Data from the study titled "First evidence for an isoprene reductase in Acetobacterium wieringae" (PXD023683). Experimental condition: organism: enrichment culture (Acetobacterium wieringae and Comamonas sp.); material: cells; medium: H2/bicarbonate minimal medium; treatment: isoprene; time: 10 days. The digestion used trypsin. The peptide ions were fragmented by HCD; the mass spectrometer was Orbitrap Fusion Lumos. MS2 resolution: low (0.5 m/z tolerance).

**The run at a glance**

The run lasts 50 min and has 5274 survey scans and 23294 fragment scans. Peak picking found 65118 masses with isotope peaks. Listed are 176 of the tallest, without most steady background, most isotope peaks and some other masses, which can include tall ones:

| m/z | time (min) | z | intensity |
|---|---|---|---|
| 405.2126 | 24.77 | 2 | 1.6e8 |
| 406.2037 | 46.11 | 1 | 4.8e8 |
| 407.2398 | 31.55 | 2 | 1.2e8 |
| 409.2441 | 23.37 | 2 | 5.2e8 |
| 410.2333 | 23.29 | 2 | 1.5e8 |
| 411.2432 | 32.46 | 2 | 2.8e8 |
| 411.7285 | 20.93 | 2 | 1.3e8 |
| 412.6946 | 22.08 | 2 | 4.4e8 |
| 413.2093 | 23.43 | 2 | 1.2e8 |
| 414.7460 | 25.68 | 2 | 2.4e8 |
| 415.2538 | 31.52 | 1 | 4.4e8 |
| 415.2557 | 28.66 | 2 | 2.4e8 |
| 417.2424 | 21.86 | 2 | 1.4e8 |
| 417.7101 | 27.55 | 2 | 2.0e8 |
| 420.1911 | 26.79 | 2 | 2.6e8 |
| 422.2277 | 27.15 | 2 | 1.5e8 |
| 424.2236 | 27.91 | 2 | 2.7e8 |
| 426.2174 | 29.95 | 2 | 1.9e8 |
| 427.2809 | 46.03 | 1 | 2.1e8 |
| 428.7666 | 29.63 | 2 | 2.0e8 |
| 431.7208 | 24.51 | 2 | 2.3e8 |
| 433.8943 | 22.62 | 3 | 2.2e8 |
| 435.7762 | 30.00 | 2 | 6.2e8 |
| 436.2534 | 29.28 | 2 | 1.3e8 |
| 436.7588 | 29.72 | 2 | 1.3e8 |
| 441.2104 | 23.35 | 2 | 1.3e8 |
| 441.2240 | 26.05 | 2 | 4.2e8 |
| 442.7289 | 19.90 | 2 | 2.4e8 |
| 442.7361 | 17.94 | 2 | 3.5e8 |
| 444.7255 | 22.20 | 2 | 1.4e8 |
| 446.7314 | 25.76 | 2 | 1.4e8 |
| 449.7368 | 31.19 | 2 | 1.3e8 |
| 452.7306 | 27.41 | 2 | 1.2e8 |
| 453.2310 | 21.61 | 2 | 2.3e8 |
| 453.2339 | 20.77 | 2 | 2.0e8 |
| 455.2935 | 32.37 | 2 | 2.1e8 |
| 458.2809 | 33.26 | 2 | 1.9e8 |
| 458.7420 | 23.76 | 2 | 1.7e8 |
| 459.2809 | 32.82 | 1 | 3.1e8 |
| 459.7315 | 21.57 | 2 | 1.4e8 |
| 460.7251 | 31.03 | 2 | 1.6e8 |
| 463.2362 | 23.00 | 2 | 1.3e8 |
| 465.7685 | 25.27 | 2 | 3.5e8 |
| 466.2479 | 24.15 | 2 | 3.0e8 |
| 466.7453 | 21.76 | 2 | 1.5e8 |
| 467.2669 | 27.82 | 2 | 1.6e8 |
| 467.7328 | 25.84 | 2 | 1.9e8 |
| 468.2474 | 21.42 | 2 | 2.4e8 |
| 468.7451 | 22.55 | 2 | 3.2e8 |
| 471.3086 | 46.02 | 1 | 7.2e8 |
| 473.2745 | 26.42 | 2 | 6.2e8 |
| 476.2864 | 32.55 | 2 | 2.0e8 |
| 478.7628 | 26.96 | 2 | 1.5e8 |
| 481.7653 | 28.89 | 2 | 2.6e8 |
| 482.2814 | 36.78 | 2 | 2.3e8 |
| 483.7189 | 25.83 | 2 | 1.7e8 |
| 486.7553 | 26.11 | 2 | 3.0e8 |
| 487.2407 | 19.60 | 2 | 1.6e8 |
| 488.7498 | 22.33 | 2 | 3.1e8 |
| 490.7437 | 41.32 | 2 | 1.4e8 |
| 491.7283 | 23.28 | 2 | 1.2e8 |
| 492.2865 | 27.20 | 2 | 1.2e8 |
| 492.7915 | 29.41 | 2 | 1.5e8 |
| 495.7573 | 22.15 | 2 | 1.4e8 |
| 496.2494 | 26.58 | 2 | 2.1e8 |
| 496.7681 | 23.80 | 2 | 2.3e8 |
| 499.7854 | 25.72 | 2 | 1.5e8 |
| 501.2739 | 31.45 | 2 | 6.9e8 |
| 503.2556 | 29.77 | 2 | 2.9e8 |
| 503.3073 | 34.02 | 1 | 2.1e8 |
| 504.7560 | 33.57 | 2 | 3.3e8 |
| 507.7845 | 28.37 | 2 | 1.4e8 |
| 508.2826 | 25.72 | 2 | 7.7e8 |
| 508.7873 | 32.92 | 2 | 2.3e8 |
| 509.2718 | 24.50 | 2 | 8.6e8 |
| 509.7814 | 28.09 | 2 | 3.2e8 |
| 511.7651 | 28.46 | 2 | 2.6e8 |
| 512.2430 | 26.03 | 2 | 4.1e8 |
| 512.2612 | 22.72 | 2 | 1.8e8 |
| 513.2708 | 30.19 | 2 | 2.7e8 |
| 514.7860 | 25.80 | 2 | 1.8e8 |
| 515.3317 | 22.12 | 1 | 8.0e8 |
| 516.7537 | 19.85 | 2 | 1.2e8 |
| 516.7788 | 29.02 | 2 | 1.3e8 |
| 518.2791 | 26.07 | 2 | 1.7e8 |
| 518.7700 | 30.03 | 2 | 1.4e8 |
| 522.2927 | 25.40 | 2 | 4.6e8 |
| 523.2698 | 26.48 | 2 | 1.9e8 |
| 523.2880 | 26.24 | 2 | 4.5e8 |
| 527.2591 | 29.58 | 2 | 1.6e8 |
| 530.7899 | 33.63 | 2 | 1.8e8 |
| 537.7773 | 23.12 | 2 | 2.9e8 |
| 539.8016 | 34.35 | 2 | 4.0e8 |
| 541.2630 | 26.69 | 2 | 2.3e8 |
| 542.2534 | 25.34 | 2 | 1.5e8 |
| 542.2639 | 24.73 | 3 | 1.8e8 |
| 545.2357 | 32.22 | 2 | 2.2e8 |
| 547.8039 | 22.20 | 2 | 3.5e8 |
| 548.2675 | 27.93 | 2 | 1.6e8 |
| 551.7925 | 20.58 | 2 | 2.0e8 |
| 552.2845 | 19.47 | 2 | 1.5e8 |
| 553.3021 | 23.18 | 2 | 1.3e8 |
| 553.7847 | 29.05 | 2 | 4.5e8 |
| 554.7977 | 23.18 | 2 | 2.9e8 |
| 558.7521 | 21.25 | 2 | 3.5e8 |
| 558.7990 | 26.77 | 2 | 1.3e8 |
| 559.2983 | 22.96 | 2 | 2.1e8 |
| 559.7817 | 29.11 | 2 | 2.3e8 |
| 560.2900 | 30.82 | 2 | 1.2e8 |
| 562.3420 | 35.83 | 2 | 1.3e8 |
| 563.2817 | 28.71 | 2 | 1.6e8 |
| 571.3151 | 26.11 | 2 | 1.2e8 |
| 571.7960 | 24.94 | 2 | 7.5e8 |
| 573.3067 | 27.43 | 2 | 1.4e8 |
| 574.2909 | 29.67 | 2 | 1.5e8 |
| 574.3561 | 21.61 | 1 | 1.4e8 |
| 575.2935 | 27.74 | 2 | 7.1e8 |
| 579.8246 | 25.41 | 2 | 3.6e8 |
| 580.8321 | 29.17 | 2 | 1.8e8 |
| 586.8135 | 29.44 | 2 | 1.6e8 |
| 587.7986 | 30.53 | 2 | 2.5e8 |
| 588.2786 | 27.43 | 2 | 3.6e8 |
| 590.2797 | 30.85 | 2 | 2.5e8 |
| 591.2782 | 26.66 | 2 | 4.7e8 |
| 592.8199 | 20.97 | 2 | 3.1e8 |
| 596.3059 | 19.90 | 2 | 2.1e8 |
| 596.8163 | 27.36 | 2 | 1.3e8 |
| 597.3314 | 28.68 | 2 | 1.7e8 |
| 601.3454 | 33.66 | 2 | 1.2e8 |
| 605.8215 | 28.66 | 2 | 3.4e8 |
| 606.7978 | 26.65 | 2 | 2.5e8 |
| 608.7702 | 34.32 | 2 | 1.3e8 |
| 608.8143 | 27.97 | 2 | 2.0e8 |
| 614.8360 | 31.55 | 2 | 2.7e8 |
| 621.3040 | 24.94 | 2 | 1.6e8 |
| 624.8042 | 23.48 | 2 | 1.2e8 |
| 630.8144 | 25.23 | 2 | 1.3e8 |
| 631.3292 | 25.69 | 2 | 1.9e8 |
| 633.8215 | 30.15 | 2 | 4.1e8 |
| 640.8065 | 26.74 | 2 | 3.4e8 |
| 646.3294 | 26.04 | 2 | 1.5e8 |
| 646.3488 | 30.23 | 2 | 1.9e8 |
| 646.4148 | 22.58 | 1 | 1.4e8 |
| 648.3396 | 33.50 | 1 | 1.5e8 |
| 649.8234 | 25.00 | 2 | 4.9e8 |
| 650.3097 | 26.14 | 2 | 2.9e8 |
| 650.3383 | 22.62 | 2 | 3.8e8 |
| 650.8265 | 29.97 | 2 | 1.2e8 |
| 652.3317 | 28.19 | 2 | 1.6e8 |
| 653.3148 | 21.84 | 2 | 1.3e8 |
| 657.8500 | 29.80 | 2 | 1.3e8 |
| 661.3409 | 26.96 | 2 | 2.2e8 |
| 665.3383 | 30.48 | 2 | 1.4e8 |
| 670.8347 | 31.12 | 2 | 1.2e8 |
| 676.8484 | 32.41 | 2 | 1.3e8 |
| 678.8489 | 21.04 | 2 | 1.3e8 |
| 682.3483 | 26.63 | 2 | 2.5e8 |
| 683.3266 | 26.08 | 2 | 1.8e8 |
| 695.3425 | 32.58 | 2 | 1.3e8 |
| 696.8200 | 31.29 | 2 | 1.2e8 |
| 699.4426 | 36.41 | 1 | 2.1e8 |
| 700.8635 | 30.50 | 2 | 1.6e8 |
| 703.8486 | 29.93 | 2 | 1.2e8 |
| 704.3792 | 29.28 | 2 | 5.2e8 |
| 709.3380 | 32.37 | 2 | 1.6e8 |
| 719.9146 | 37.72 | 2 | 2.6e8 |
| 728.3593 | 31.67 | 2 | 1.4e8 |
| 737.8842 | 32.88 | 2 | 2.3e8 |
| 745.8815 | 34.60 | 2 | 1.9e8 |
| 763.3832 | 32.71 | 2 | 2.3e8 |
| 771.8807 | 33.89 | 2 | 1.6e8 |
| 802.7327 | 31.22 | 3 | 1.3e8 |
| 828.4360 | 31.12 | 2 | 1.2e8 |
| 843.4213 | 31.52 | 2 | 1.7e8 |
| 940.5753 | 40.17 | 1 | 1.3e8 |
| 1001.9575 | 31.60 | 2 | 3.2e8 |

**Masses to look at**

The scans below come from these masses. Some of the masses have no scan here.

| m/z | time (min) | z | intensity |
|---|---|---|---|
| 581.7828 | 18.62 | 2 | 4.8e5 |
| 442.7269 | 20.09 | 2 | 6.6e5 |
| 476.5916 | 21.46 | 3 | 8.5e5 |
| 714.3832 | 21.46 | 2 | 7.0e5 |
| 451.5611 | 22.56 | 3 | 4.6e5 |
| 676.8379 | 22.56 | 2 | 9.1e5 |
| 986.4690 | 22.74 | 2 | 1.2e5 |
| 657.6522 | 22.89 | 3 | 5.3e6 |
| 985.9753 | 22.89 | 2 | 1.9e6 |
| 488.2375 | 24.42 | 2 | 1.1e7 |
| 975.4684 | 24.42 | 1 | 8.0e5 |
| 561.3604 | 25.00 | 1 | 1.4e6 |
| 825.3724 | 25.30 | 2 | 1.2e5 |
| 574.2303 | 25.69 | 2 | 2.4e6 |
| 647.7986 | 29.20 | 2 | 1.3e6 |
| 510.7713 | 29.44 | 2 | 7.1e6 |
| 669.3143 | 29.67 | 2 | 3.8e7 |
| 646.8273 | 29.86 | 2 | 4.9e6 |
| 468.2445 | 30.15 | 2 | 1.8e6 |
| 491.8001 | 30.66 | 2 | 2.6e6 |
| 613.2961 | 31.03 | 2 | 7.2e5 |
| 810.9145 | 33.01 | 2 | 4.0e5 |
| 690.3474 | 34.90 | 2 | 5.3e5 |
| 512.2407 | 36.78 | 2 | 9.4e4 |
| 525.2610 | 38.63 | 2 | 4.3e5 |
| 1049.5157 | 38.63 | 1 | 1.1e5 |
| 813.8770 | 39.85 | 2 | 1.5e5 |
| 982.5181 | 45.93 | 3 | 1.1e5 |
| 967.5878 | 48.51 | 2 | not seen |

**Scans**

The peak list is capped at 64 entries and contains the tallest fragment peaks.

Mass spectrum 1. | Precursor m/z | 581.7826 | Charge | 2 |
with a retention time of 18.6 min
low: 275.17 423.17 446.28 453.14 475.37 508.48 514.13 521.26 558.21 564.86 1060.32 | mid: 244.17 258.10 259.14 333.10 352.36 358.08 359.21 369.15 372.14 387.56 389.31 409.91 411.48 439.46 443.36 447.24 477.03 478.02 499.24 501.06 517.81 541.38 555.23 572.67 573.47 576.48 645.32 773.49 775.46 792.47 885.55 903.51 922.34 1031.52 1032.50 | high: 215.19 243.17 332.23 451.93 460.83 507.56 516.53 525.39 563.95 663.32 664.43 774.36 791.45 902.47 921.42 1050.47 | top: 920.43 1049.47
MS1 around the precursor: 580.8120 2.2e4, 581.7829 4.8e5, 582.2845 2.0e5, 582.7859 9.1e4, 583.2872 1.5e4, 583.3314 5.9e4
Proposed sequence: IEEQSEDGKK
Confidence: confident, 99%
Fragment ions: 275.17 (y2); 332.23 (y3); 447.24 (y4); 663.32 (y6); 791.45 (y7); 920.43 (y8); 460.83 (y8 2+); 1049.47 (y9); 525.39 (y9 2+); 243.17 (b2); 372.14 (b3); 258.10 (y2-NH3); 558.21 (y5-H2O); 645.32 (y6-H2O); 774.36 (y7-NH3); 902.47 (y8-H2O); 451.93 (y8-H2O 2+); 1031.52 (y9-H2O); 1032.50 (y9-NH3); 215.19 (a2); 572.67 (p-H2O 2+); 664.43 (y6 isotope); 775.46 (y7-NH3 isotope); 792.47 (y7 isotope); 903.51 (y8-H2O isotope); 921.42 (y8 isotope); 1050.47 (y9 isotope)

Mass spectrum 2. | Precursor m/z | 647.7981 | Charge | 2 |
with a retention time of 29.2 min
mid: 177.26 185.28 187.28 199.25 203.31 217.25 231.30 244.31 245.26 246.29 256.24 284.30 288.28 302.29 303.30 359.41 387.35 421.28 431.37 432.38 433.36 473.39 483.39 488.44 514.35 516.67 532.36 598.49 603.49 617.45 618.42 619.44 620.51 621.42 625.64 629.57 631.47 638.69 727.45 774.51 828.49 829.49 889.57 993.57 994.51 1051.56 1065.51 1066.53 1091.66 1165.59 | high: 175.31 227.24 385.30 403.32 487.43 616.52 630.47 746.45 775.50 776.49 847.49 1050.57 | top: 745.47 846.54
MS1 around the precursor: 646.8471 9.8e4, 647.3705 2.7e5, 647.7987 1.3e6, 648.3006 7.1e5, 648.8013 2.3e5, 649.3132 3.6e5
Proposed sequence: EDGFTEEQLAR
Confidence: confident, 99%
Fragment ions: 175.31 (y1); 246.29 (y2); 359.41 (y3); 487.43 (y4); 616.52 (y5); 745.47 (y6); 846.54 (y7); 993.57 (y8); 1050.57 (y9); 1165.59 (y10); 245.26 (b2); 302.29 (b3); 598.49 (y5-H2O); 727.45 (y6-H2O); 828.49 (y7-H2O); 227.24 (b2-H2O); 284.30 (b3-H2O); 431.37 (b4-H2O); 532.36 (b5-H2O); 217.25 (a2); 421.28 (a4); 617.45 (y5 isotope); 746.45 (y6 isotope); 847.49 (y7 isotope); 994.51 (y8 isotope); 1051.56 (y9 isotope)

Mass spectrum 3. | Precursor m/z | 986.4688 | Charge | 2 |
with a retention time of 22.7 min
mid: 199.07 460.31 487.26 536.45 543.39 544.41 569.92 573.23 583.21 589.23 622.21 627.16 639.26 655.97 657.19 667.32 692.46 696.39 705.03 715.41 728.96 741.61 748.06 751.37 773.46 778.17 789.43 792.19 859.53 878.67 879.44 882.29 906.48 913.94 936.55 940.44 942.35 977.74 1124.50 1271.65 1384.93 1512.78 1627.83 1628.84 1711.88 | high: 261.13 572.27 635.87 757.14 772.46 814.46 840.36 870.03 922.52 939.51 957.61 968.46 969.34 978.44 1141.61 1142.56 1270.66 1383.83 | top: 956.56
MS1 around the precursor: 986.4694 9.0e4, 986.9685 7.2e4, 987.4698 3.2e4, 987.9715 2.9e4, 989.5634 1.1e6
Proposed sequence: TNEN(deam)EIEGKPSGPASAQNK
Confidence: likely, 70%
Alternatives: TN(deam)ENEIEGKPSGPASAQNK (unlikely, 25%)
Fragment ions for the leading candidate: 261.13 (y2); 460.31 (y4); 715.41 (y7); 772.46 (y8); 859.53 (y9); 956.56 (y10); 1141.61 (y12); 1270.66 (y13); 635.87 (y13 2+); 1383.83 (y14); 692.46 (y14 2+); 1512.78 (y15); 1627.83 (y16); 814.46 (y16 2+); 589.23 (b5); 1711.88 (b17); 939.51 (y10-NH3); 199.07 (b2-NH3); 572.27 (b5-NH3); 748.06 (y15-H2O 2+ or b15-H2O 2+); 757.14 (y15 2+ or b15 2+); 977.74 (p-H2O 2+); 573.23 (b5-NH3 isotope); 940.44 (y10-NH3 isotope); 957.61 (y10 isotope); 1142.56 (y12 isotope); 1271.65 (y13 isotope); 1384.93 (y14 isotope); 1628.84 (y16 isotope)

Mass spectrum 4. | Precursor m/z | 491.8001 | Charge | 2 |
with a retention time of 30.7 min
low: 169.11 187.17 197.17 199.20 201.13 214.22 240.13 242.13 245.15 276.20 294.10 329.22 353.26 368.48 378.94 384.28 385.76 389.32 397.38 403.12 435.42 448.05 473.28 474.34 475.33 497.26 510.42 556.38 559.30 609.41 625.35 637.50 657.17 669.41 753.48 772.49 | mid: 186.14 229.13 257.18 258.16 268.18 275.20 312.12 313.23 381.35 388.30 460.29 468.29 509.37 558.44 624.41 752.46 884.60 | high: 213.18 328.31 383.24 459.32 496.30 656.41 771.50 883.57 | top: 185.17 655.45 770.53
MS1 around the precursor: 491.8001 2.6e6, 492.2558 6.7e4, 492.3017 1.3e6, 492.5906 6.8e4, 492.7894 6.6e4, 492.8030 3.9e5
Proposed sequence: VLDPVAIQK
Confidence: confident, 99%
Fragment ions: 275.20 (y2); 388.30 (y3); 459.32 (y4); 558.44 (y5); 655.45 (y6); 770.53 (y7); 883.57 (y8); 213.18 (b2); 257.18 (y2-H2O); 258.16 (y2-NH3); 752.46 (y7-H2O); 185.17 (a2); 496.30 (a5); 328.31 (b3 or y6 2+); 389.32 (y3 isotope); 460.29 (y4 isotope); 559.30 (y5 isotope); 656.41 (y6 isotope); 771.50 (y7 isotope); 884.60 (y8 isotope)

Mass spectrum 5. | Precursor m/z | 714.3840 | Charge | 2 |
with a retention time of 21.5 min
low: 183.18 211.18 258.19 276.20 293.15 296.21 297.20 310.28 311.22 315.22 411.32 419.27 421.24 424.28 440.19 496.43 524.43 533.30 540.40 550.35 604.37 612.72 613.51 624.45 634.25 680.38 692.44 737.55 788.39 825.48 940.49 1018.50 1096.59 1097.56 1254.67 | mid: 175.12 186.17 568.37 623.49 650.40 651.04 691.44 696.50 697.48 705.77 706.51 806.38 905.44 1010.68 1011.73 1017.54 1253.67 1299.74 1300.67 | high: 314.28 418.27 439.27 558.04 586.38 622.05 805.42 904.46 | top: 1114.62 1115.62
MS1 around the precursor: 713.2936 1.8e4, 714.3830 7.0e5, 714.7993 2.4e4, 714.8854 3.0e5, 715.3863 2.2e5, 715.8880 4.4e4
Proposed sequence: KGKPIVNSADAGDR
Confidence: confident, 99%
Fragment ions: 175.12 (y1); 418.27 (y4); 533.30 (y5); 604.37 (y6); 691.44 (y7); 805.42 (y8); 904.46 (y9); 1017.54 (y10); 1114.62 (y11); 558.04 (y11 2+); 622.05 (y12 2+); 1299.74 (y13); 650.40 (y13 2+); 186.17 (b2); 314.28 (b3); 411.32 (b4); 524.43 (b5); 623.49 (b6); 737.55 (b7); 1010.68 (b10); 1253.67 (b13); 586.38 (y6-H2O); 1096.59 (y11-H2O); 1097.56 (y11-NH3); 297.20 (b3-NH3); 705.77 (p-H2O 2+); 419.27 (y4 isotope); 624.45 (b6 isotope); 692.44 (y7 isotope); 806.38 (y8 isotope); 905.44 (y9 isotope); 1011.73 (b10 isotope); 1018.50 (y10 isotope); 1115.62 (y11 isotope); 1254.67 (b13 isotope); 1300.67 (y13 isotope)

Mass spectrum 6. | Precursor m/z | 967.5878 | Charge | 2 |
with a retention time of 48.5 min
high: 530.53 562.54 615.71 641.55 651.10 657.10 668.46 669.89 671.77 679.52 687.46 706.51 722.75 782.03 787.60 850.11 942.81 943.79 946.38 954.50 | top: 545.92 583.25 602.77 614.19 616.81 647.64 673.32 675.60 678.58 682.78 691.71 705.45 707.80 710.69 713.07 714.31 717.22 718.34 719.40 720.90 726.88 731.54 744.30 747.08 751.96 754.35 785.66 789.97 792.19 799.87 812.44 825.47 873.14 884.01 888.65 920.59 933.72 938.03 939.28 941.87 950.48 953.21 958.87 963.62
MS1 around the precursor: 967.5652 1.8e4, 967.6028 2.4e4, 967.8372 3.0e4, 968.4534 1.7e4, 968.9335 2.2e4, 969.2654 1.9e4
Proposed sequence: none found

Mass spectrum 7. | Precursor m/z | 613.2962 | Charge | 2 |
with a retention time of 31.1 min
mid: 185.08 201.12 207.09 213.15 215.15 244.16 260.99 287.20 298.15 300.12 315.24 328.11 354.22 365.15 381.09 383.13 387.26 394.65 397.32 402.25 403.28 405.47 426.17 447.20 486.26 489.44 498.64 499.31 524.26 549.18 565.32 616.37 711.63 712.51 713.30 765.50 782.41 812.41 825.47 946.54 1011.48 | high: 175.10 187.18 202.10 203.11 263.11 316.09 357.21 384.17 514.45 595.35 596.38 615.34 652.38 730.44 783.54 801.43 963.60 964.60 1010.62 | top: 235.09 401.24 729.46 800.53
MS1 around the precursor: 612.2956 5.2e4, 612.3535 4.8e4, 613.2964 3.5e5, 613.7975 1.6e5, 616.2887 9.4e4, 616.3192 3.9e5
Proposed sequence: DFYANTIPER
Confidence: confident, 99%
Fragment ions: 175.10 (y1); 401.24 (y3); 514.45 (y4); 615.34 (y5); 729.46 (y6); 365.15 (y6 2+); 800.53 (y7); 963.60 (y8); 263.11 (b2); 426.17 (b3); 825.47 (b7); 287.20 (y2-NH3); 384.17 (y3-NH3); 782.41 (y7-H2O); 235.09 (a2); 402.25 (y3 isotope); 616.37 (y5 isotope); 730.44 (y6 isotope); 801.43 (y7 isotope); 964.60 (y8 isotope)

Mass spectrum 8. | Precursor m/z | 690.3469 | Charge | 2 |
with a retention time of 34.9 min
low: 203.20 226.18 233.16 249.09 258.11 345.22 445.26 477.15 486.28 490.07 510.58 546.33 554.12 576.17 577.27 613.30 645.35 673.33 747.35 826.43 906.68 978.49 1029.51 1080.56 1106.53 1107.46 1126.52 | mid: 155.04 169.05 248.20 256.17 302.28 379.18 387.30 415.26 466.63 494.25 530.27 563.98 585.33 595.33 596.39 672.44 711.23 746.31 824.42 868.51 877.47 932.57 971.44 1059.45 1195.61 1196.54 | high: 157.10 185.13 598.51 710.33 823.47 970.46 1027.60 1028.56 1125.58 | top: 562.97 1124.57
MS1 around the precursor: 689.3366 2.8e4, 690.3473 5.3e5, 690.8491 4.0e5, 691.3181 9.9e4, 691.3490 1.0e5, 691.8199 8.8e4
Proposed sequence: AIAPGFIDTDMTK
Confidence: confident, 99%
Fragment ions: 248.20 (y2); 379.18 (y3); 494.25 (y4); 595.33 (y5); 710.33 (y6); 823.47 (y7); 970.46 (y8); 1027.60 (y9); 1124.57 (y10); 562.97 (y10 2+); 1195.61 (y11); 598.51 (y11 2+); 185.13 (b2); 256.17 (b3); 1106.53 (y10-H2O); 868.51 (b9-H2O); 157.10 (a2); 596.39 (y5 isotope); 711.23 (y6 isotope); 824.42 (y7 isotope); 971.44 (y8 isotope); 1028.56 (y9 isotope); 1125.58 (y10 isotope); 1196.54 (y11 isotope)

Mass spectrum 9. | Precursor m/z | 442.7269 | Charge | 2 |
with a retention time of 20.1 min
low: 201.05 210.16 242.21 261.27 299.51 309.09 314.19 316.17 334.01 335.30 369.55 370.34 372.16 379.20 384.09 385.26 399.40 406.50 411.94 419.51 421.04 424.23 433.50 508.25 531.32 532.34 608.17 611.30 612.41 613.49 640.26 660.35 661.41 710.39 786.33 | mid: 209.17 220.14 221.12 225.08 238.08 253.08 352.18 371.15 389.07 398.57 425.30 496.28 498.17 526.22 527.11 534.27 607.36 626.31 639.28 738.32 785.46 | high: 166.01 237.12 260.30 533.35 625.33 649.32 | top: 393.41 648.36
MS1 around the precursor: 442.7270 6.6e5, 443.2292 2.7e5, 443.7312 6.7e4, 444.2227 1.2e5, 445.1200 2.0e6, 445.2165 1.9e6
Proposed sequence: VHDGSEIK
Confidence: confident, 99%
Fragment ions: 260.30 (y2); 533.35 (y5); 648.36 (y6); 785.46 (y7); 393.41 (y7 2+); 237.12 (b2); 352.18 (b3); 496.28 (b5); 625.33 (b6); 738.32 (b7); 242.21 (y2-H2O); 220.14 (b2-NH3); 607.36 (b6-H2O); 209.17 (a2); 710.39 (a7); 534.27 (y5 isotope); 608.17 (b6-H2O isotope); 626.31 (b6 isotope); 649.32 (y6 isotope); 786.33 (y7 isotope)

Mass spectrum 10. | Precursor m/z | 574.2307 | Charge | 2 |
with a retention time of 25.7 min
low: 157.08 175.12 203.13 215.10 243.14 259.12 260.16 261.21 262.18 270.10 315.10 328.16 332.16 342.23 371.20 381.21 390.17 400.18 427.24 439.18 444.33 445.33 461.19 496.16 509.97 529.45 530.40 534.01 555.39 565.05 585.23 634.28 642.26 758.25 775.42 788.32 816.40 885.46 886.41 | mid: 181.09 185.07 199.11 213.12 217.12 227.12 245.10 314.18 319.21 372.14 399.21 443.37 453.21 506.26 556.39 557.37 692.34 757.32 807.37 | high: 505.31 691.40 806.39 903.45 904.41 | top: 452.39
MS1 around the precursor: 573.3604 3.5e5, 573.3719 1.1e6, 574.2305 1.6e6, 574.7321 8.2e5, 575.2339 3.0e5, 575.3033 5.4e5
Proposed sequence: EDPDGEWGDK
Confidence: confident, 99%
Fragment ions: 262.18 (y2); 319.21 (y3); 505.31 (y4); 634.28 (y5); 691.40 (y6); 806.39 (y7); 903.45 (y8); 452.39 (y8 2+); 245.10 (b2); 342.23 (b3); 788.32 (y7-H2O); 885.46 (y8-H2O); 443.37 (y8-H2O 2+); 227.12 (b2-H2O); 217.12 (a2); 314.18 (a3); 506.26 (y4 isotope); 692.34 (y6 isotope); 807.37 (y7 isotope); 904.41 (y8 isotope)

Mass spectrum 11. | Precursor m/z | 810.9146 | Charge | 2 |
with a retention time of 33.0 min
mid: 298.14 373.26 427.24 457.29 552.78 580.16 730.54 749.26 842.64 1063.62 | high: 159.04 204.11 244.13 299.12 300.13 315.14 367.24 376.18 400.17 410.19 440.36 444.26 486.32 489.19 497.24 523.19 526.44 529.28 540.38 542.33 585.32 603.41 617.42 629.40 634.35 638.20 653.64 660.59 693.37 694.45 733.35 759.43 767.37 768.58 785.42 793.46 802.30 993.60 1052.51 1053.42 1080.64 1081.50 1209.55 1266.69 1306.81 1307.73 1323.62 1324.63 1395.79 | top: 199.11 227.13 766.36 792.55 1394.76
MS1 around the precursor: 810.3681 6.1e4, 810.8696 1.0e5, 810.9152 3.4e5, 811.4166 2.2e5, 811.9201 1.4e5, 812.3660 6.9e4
Proposed sequence: LLAGGESNIYNLGDGK
Confidence: confident, 99%
Fragment ions: 204.11 (y2); 376.18 (y4); 489.19 (y5); 603.41 (y6); 766.36 (y7); 440.36 (y8 2+); 993.60 (y9); 497.24 (y9 2+); 1080.64 (y10); 1209.55 (y11); 1266.69 (y12); 1323.62 (y13); 1394.76 (y14); 227.13 (b2); 298.14 (b3); 585.32 (y6-H2O); 749.26 (y7-NH3); 523.19 (b6-H2O); 199.11 (a2); 802.30 (p-H2O 2+); 767.37 (y7 isotope); 1081.50 (y10 isotope); 1395.79 (y14 isotope)

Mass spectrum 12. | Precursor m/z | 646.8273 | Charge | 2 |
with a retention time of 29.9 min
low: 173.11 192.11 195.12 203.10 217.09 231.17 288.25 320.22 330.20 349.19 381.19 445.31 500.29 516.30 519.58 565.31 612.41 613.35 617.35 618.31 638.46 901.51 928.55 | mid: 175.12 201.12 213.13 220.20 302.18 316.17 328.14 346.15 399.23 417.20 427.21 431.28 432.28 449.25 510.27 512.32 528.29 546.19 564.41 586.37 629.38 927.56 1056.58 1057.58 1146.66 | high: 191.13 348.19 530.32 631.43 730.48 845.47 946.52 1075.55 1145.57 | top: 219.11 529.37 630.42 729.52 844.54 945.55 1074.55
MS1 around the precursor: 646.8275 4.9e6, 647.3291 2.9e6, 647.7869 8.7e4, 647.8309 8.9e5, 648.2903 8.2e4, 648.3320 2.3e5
Proposed sequence: FAETDVTPGSIR
Confidence: confident, 99%
Fragment ions: 175.12 (y1); 288.25 (y2); 432.28 (y4); 529.37 (y5); 630.42 (y6); 729.52 (y7); 844.54 (y8); 945.55 (y9); 1074.55 (y10); 1145.57 (y11); 219.11 (b2); 348.19 (b3); 449.25 (b4); 512.32 (y5-NH3); 612.41 (y6-H2O); 927.56 (y9-H2O); 1056.58 (y10-H2O); 201.12 (b2-H2O); 330.20 (b3-H2O); 431.28 (b4-H2O); 546.19 (b5-H2O); 191.13 (a2); 320.22 (a3); 564.41 (b5 or y11-H2O 2+); 530.32 (y5 isotope); 631.43 (y6 isotope); 730.48 (y7 isotope); 845.47 (y8 isotope); 946.52 (y9 isotope); 1075.55 (y10 isotope); 1146.66 (y11 isotope)

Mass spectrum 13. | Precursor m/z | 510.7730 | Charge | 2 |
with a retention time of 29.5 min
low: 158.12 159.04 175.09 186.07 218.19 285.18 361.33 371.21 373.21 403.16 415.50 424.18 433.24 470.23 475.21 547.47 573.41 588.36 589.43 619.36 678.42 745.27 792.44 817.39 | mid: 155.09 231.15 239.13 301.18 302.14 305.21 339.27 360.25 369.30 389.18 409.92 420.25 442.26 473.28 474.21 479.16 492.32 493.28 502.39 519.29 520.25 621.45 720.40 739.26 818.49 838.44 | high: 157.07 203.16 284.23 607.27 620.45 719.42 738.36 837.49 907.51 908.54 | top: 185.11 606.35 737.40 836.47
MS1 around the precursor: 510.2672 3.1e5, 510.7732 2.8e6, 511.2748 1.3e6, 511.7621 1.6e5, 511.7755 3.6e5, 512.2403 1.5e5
Proposed sequence: LAVMSVDSAK
Confidence: confident, 99%
Fragment ions: 218.19 (y2); 305.21 (y3); 420.25 (y4); 519.29 (y5); 606.35 (y6); 737.40 (y7); 836.47 (y8); 907.51 (y9); 185.11 (b2); 284.23 (b3); 588.36 (y6-H2O); 719.42 (y7-H2O); 818.49 (y8-H2O); 157.07 (a2); 573.41 (a6); 520.25 (y5 isotope); 607.27 (y6 isotope); 738.36 (y7 isotope); 837.49 (y8 isotope); 908.54 (y9 isotope)

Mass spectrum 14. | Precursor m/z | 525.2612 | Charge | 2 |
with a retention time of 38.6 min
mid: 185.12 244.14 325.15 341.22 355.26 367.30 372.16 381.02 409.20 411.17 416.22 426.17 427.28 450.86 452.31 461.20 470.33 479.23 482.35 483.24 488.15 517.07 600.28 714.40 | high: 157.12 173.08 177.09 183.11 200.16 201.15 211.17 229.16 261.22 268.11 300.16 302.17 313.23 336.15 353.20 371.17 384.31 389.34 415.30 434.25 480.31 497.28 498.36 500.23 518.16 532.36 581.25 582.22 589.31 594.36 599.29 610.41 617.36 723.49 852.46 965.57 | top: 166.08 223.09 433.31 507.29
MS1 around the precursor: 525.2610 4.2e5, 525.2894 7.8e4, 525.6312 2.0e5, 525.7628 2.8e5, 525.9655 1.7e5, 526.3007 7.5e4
Proposed sequence: ESTAEVPLGF
Confidence: confident, 99%
Fragment ions: 166.08 (y1); 223.09 (y2); 336.15 (y3); 433.31 (y4); 532.36 (y5); 518.16 (b5); 617.36 (b6); 415.30 (y4-H2O); 300.16 (b3-H2O); 371.17 (b4-H2O); 500.23 (b5-H2O); 599.29 (b6-H2O); 589.31 (a6); 714.40 (b7 or y7-H2O); 434.25 (y4 isotope); 600.28 (b6-H2O isotope)

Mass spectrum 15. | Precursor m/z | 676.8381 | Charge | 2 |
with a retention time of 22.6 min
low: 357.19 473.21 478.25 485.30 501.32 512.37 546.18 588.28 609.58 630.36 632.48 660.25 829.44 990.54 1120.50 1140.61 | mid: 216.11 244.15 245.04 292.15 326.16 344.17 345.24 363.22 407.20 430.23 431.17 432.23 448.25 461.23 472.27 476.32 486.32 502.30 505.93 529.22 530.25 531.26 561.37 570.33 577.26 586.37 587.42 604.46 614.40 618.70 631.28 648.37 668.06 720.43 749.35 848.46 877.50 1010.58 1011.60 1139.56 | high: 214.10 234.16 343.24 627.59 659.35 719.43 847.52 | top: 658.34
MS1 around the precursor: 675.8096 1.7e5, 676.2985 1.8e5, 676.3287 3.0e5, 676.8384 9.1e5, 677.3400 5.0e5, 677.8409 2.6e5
Proposed sequence: VNEYKN(deam)QIESK
Confidence: confident, 99%
Fragment ions: 234.16 (y2); 363.22 (y3); 476.32 (y4); 604.46 (y5); 719.43 (y6); 847.52 (y7); 1010.58 (y8); 505.93 (y8 2+); 1139.56 (y9); 570.33 (y9 2+); 627.59 (y10 2+); 214.10 (b2); 343.24 (b3); 749.35 (b6); 877.50 (b7); 990.54 (b8); 216.11 (y2-H2O); 345.24 (y3-H2O); 586.37 (y5-H2O); 587.42 (y5-NH3); 829.44 (y7-H2O); 561.37 (y9-H2O 2+); 326.16 (b3-NH3); 478.25 (a4); 668.06 (p-H2O 2+); 588.28 (y5-NH3 isotope); 720.43 (y6 isotope); 848.46 (y7 isotope); 1011.60 (y8 isotope); 1140.61 (y9 isotope)

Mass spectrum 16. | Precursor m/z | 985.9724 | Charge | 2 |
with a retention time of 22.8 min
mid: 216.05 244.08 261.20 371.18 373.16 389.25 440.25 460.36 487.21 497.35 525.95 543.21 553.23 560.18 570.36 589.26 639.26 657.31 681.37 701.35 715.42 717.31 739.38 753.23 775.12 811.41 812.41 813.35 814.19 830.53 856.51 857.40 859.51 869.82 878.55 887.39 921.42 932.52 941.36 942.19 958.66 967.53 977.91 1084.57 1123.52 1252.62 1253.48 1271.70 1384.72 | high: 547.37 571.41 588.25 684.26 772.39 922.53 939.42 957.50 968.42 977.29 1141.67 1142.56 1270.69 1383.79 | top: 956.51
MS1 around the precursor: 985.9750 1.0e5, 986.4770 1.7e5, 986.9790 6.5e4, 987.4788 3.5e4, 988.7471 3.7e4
Proposed sequence: TNENEIEGKPSGPASAQNK
Confidence: confident, 99%
Fragment ions: 261.20 (y2); 389.25 (y3); 460.36 (y4); 547.37 (y5); 715.42 (y7); 772.39 (y8); 859.51 (y9); 956.51 (y10); 1084.57 (y11); 1141.67 (y12); 571.41 (y12 2+); 1270.69 (y13); 1383.79 (y14); 878.55 (y17 2+); 216.05 (b2); 588.25 (b5); 701.35 (b6); 830.53 (b7); 887.39 (b8); 244.08 (y2-NH3); 371.18 (y3-H2O); 939.42 (y10-NH3); 1252.62 (y13-H2O); 570.36 (b5-H2O); 684.26 (b6-NH3); 813.35 (b7-NH3); 560.18 (a5); 977.29 (p-H2O 2+); 589.26 (b5 isotope); 957.50 (y10 isotope); 1142.56 (y12 isotope); 1271.70 (y13 isotope); 1384.72 (y14 isotope)

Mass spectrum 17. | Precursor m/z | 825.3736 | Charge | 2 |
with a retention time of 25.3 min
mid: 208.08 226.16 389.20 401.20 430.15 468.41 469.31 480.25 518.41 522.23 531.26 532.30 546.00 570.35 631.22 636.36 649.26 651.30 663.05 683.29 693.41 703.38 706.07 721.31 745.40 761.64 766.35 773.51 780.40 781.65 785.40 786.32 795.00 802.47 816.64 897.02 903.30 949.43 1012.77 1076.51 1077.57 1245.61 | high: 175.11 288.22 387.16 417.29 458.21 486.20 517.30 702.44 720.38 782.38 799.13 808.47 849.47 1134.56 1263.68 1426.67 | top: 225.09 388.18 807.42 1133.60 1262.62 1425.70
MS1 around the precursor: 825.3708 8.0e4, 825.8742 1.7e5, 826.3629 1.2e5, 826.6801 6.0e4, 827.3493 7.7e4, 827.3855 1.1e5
Proposed sequence: SHYEGGAVETSDEIR
Confidence: confident, 99%
Fragment ions: 175.11 (y1); 288.22 (y2); 417.29 (y3); 532.30 (y4); 720.38 (y6); 849.47 (y7); 1076.51 (y10); 1133.60 (y11); 1262.62 (y12); 1425.70 (y13); 225.09 (b2); 388.18 (b3); 517.30 (b4); 631.22 (b6); 401.20 (b8 2+); 1245.61 (y12-NH3); 702.44 (b7 or y6-H2O); 816.64 (p-H2O 2+); 389.20 (b3 isotope); 1077.57 (y10 isotope); 1134.56 (y11 isotope); 1263.68 (y12 isotope); 1426.67 (y13 isotope)

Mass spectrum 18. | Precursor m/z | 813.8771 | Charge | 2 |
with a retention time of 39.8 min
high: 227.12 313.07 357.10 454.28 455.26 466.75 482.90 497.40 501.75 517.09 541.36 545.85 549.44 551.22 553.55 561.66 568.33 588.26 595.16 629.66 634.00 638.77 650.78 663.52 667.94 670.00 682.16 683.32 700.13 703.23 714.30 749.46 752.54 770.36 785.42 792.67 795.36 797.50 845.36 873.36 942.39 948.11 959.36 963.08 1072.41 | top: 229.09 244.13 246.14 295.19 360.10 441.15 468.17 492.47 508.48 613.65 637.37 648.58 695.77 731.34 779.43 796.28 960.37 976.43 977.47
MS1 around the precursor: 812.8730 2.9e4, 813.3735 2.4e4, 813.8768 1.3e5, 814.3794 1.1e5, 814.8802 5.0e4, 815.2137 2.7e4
Proposed sequence: no confident match

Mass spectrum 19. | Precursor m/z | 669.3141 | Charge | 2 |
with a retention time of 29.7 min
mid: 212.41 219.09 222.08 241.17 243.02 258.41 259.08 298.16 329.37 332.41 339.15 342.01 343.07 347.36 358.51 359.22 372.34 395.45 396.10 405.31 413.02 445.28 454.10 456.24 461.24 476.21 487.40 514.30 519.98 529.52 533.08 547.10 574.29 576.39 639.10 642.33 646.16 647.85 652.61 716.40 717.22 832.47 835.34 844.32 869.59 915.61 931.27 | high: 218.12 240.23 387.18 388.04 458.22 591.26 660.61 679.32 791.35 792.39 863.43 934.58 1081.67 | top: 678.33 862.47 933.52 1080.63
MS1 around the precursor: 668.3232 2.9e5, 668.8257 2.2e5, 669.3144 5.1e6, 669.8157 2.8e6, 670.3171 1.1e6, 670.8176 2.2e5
Proposed sequence: EQFAALSDEEAK
Confidence: confident, 99%
Fragment ions: 218.12 (y2); 347.36 (y3); 591.26 (y5); 678.33 (y6); 791.35 (y7); 862.47 (y8); 933.52 (y9); 1080.63 (y10); 405.31 (b3); 574.29 (y5-NH3); 915.61 (y9-H2O); 240.23 (b2-H2O); 387.18 (b3-H2O); 642.33 (b6-H2O); 476.21 (b4 or y4); 660.61 (p-H2O 2+); 679.32 (y6 isotope); 863.43 (y8 isotope); 934.58 (y9 isotope); 1081.67 (y10 isotope)

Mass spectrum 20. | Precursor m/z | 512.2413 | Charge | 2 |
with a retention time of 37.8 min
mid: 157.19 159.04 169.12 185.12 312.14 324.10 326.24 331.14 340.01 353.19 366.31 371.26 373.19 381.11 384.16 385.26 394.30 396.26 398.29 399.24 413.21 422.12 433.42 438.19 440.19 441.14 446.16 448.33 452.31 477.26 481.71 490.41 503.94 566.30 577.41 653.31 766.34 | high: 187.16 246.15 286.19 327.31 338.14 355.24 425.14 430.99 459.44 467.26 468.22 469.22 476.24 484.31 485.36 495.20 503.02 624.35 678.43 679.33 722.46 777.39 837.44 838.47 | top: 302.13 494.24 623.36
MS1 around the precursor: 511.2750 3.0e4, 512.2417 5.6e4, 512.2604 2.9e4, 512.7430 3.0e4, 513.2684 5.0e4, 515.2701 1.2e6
Proposed sequence: ADDVGVEYR
Confidence: confident, 99%
Fragment ions: 338.14 (y2); 467.26 (y3); 566.30 (y4); 623.36 (y5); 722.46 (y6); 837.44 (y7); 187.16 (b2); 302.13 (b3); 157.19 (y1-H2O); 169.12 (b2-H2O); 440.19 (b5-H2O); 159.04 (a2); 624.35 (y5 isotope)

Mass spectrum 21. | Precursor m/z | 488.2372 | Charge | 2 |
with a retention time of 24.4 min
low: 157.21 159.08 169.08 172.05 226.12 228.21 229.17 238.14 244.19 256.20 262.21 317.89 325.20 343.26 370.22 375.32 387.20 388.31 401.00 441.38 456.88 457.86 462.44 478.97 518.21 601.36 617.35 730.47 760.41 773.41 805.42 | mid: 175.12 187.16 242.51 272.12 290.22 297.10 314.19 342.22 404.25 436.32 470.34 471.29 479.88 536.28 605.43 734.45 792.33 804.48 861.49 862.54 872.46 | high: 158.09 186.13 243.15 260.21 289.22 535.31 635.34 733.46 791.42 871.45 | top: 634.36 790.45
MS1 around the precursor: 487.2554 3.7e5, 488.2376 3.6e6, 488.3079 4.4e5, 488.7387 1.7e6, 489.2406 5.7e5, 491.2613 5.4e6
Proposed sequence: NAGVVMDNR
Confidence: confident, 99%
Fragment ions: 175.12 (y1); 289.22 (y2); 404.25 (y3); 535.31 (y4); 634.36 (y5); 733.46 (y6); 790.45 (y7); 861.49 (y8); 186.13 (b2); 243.15 (b3); 342.22 (b4); 441.38 (b5); 157.21 (y1-H2O); 617.35 (y5-NH3); 169.08 (b2-NH3); 226.12 (b3-NH3); 325.20 (b4-NH3); 158.09 (a2); 314.19 (a4); 536.28 (y4 isotope); 635.34 (y5 isotope); 734.45 (y6 isotope); 791.42 (y7 isotope); 862.54 (y8 isotope)

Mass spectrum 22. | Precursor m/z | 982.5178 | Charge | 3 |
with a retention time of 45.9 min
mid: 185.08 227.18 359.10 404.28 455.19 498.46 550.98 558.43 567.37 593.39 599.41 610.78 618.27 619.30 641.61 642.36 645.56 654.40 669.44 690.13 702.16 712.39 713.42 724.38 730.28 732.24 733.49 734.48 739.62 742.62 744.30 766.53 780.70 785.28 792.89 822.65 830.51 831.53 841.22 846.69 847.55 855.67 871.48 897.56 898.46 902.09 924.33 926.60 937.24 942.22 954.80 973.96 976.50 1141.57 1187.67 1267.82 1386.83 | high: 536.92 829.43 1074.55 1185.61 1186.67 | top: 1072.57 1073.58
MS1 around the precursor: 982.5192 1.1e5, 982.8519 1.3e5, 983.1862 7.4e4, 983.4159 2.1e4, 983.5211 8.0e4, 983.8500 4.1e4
Proposed sequence: LAVSTLEDLAQGSFQTVIPEIDTLDAAK
Confidence: probable, 90%
Fragment ions: 404.28 (y4); 618.27 (y6); 1072.57 (y10); 536.92 (y10 2+); 1185.61 (y11); 593.39 (y11 2+); 185.08 (b2); 829.43 (b8); 1141.57 (b11); 567.37 (b6-H2O); 822.65 (b16-H2O 2+ or y15-NH3 2+); 976.50 (p-H2O 3+); 830.51 (b8 isotope); 1073.58 (y10 isotope); 1186.67 (y11 isotope)

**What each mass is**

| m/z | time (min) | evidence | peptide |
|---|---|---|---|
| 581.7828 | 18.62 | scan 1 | IEEQSEDGKK |
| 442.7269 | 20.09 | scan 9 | VHDGSEIK |
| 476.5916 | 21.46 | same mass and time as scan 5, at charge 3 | KGKPIVNSADAGDR |
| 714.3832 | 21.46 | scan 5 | KGKPIVNSADAGDR |
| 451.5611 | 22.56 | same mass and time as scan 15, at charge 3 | VNEYKN(deam)QIESK |
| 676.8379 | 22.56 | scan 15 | VNEYKN(deam)QIESK |
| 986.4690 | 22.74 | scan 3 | TNEN(deam)EIEGKPSGPASAQNK (site uncertain) |
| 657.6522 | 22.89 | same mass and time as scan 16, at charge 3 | TNENEIEGKPSGPASAQNK |
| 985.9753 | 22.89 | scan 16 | TNENEIEGKPSGPASAQNK |
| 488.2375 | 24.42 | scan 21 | NAGVVMDNR |
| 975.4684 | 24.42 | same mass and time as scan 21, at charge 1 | NAGVVMDNR |
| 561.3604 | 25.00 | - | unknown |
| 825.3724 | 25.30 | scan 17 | SHYEGGAVETSDEIR |
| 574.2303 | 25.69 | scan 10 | EDPDGEWGDK |
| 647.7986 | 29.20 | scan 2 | EDGFTEEQLAR |
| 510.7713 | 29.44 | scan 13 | LAVMSVDSAK |
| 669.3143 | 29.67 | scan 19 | EQFAALSDEEAK |
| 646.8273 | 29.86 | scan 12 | FAETDVTPGSIR |
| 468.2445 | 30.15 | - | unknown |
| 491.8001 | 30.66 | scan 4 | VLDPVAIQK |
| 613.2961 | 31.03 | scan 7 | DFYANTIPER |
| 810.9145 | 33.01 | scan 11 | LLAGGESNIYNLGDGK |
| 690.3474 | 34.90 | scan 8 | AIAPGFIDTDMTK |
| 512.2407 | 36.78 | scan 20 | ADDVGVEYR |
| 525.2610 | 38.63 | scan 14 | ESTAEVPLGF |
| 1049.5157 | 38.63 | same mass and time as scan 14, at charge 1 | ESTAEVPLGF |
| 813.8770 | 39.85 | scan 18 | unknown |
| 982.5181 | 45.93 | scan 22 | LAVSTLEDLAQGSFQTVIPEIDTLDAAK |
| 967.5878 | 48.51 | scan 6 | unknown |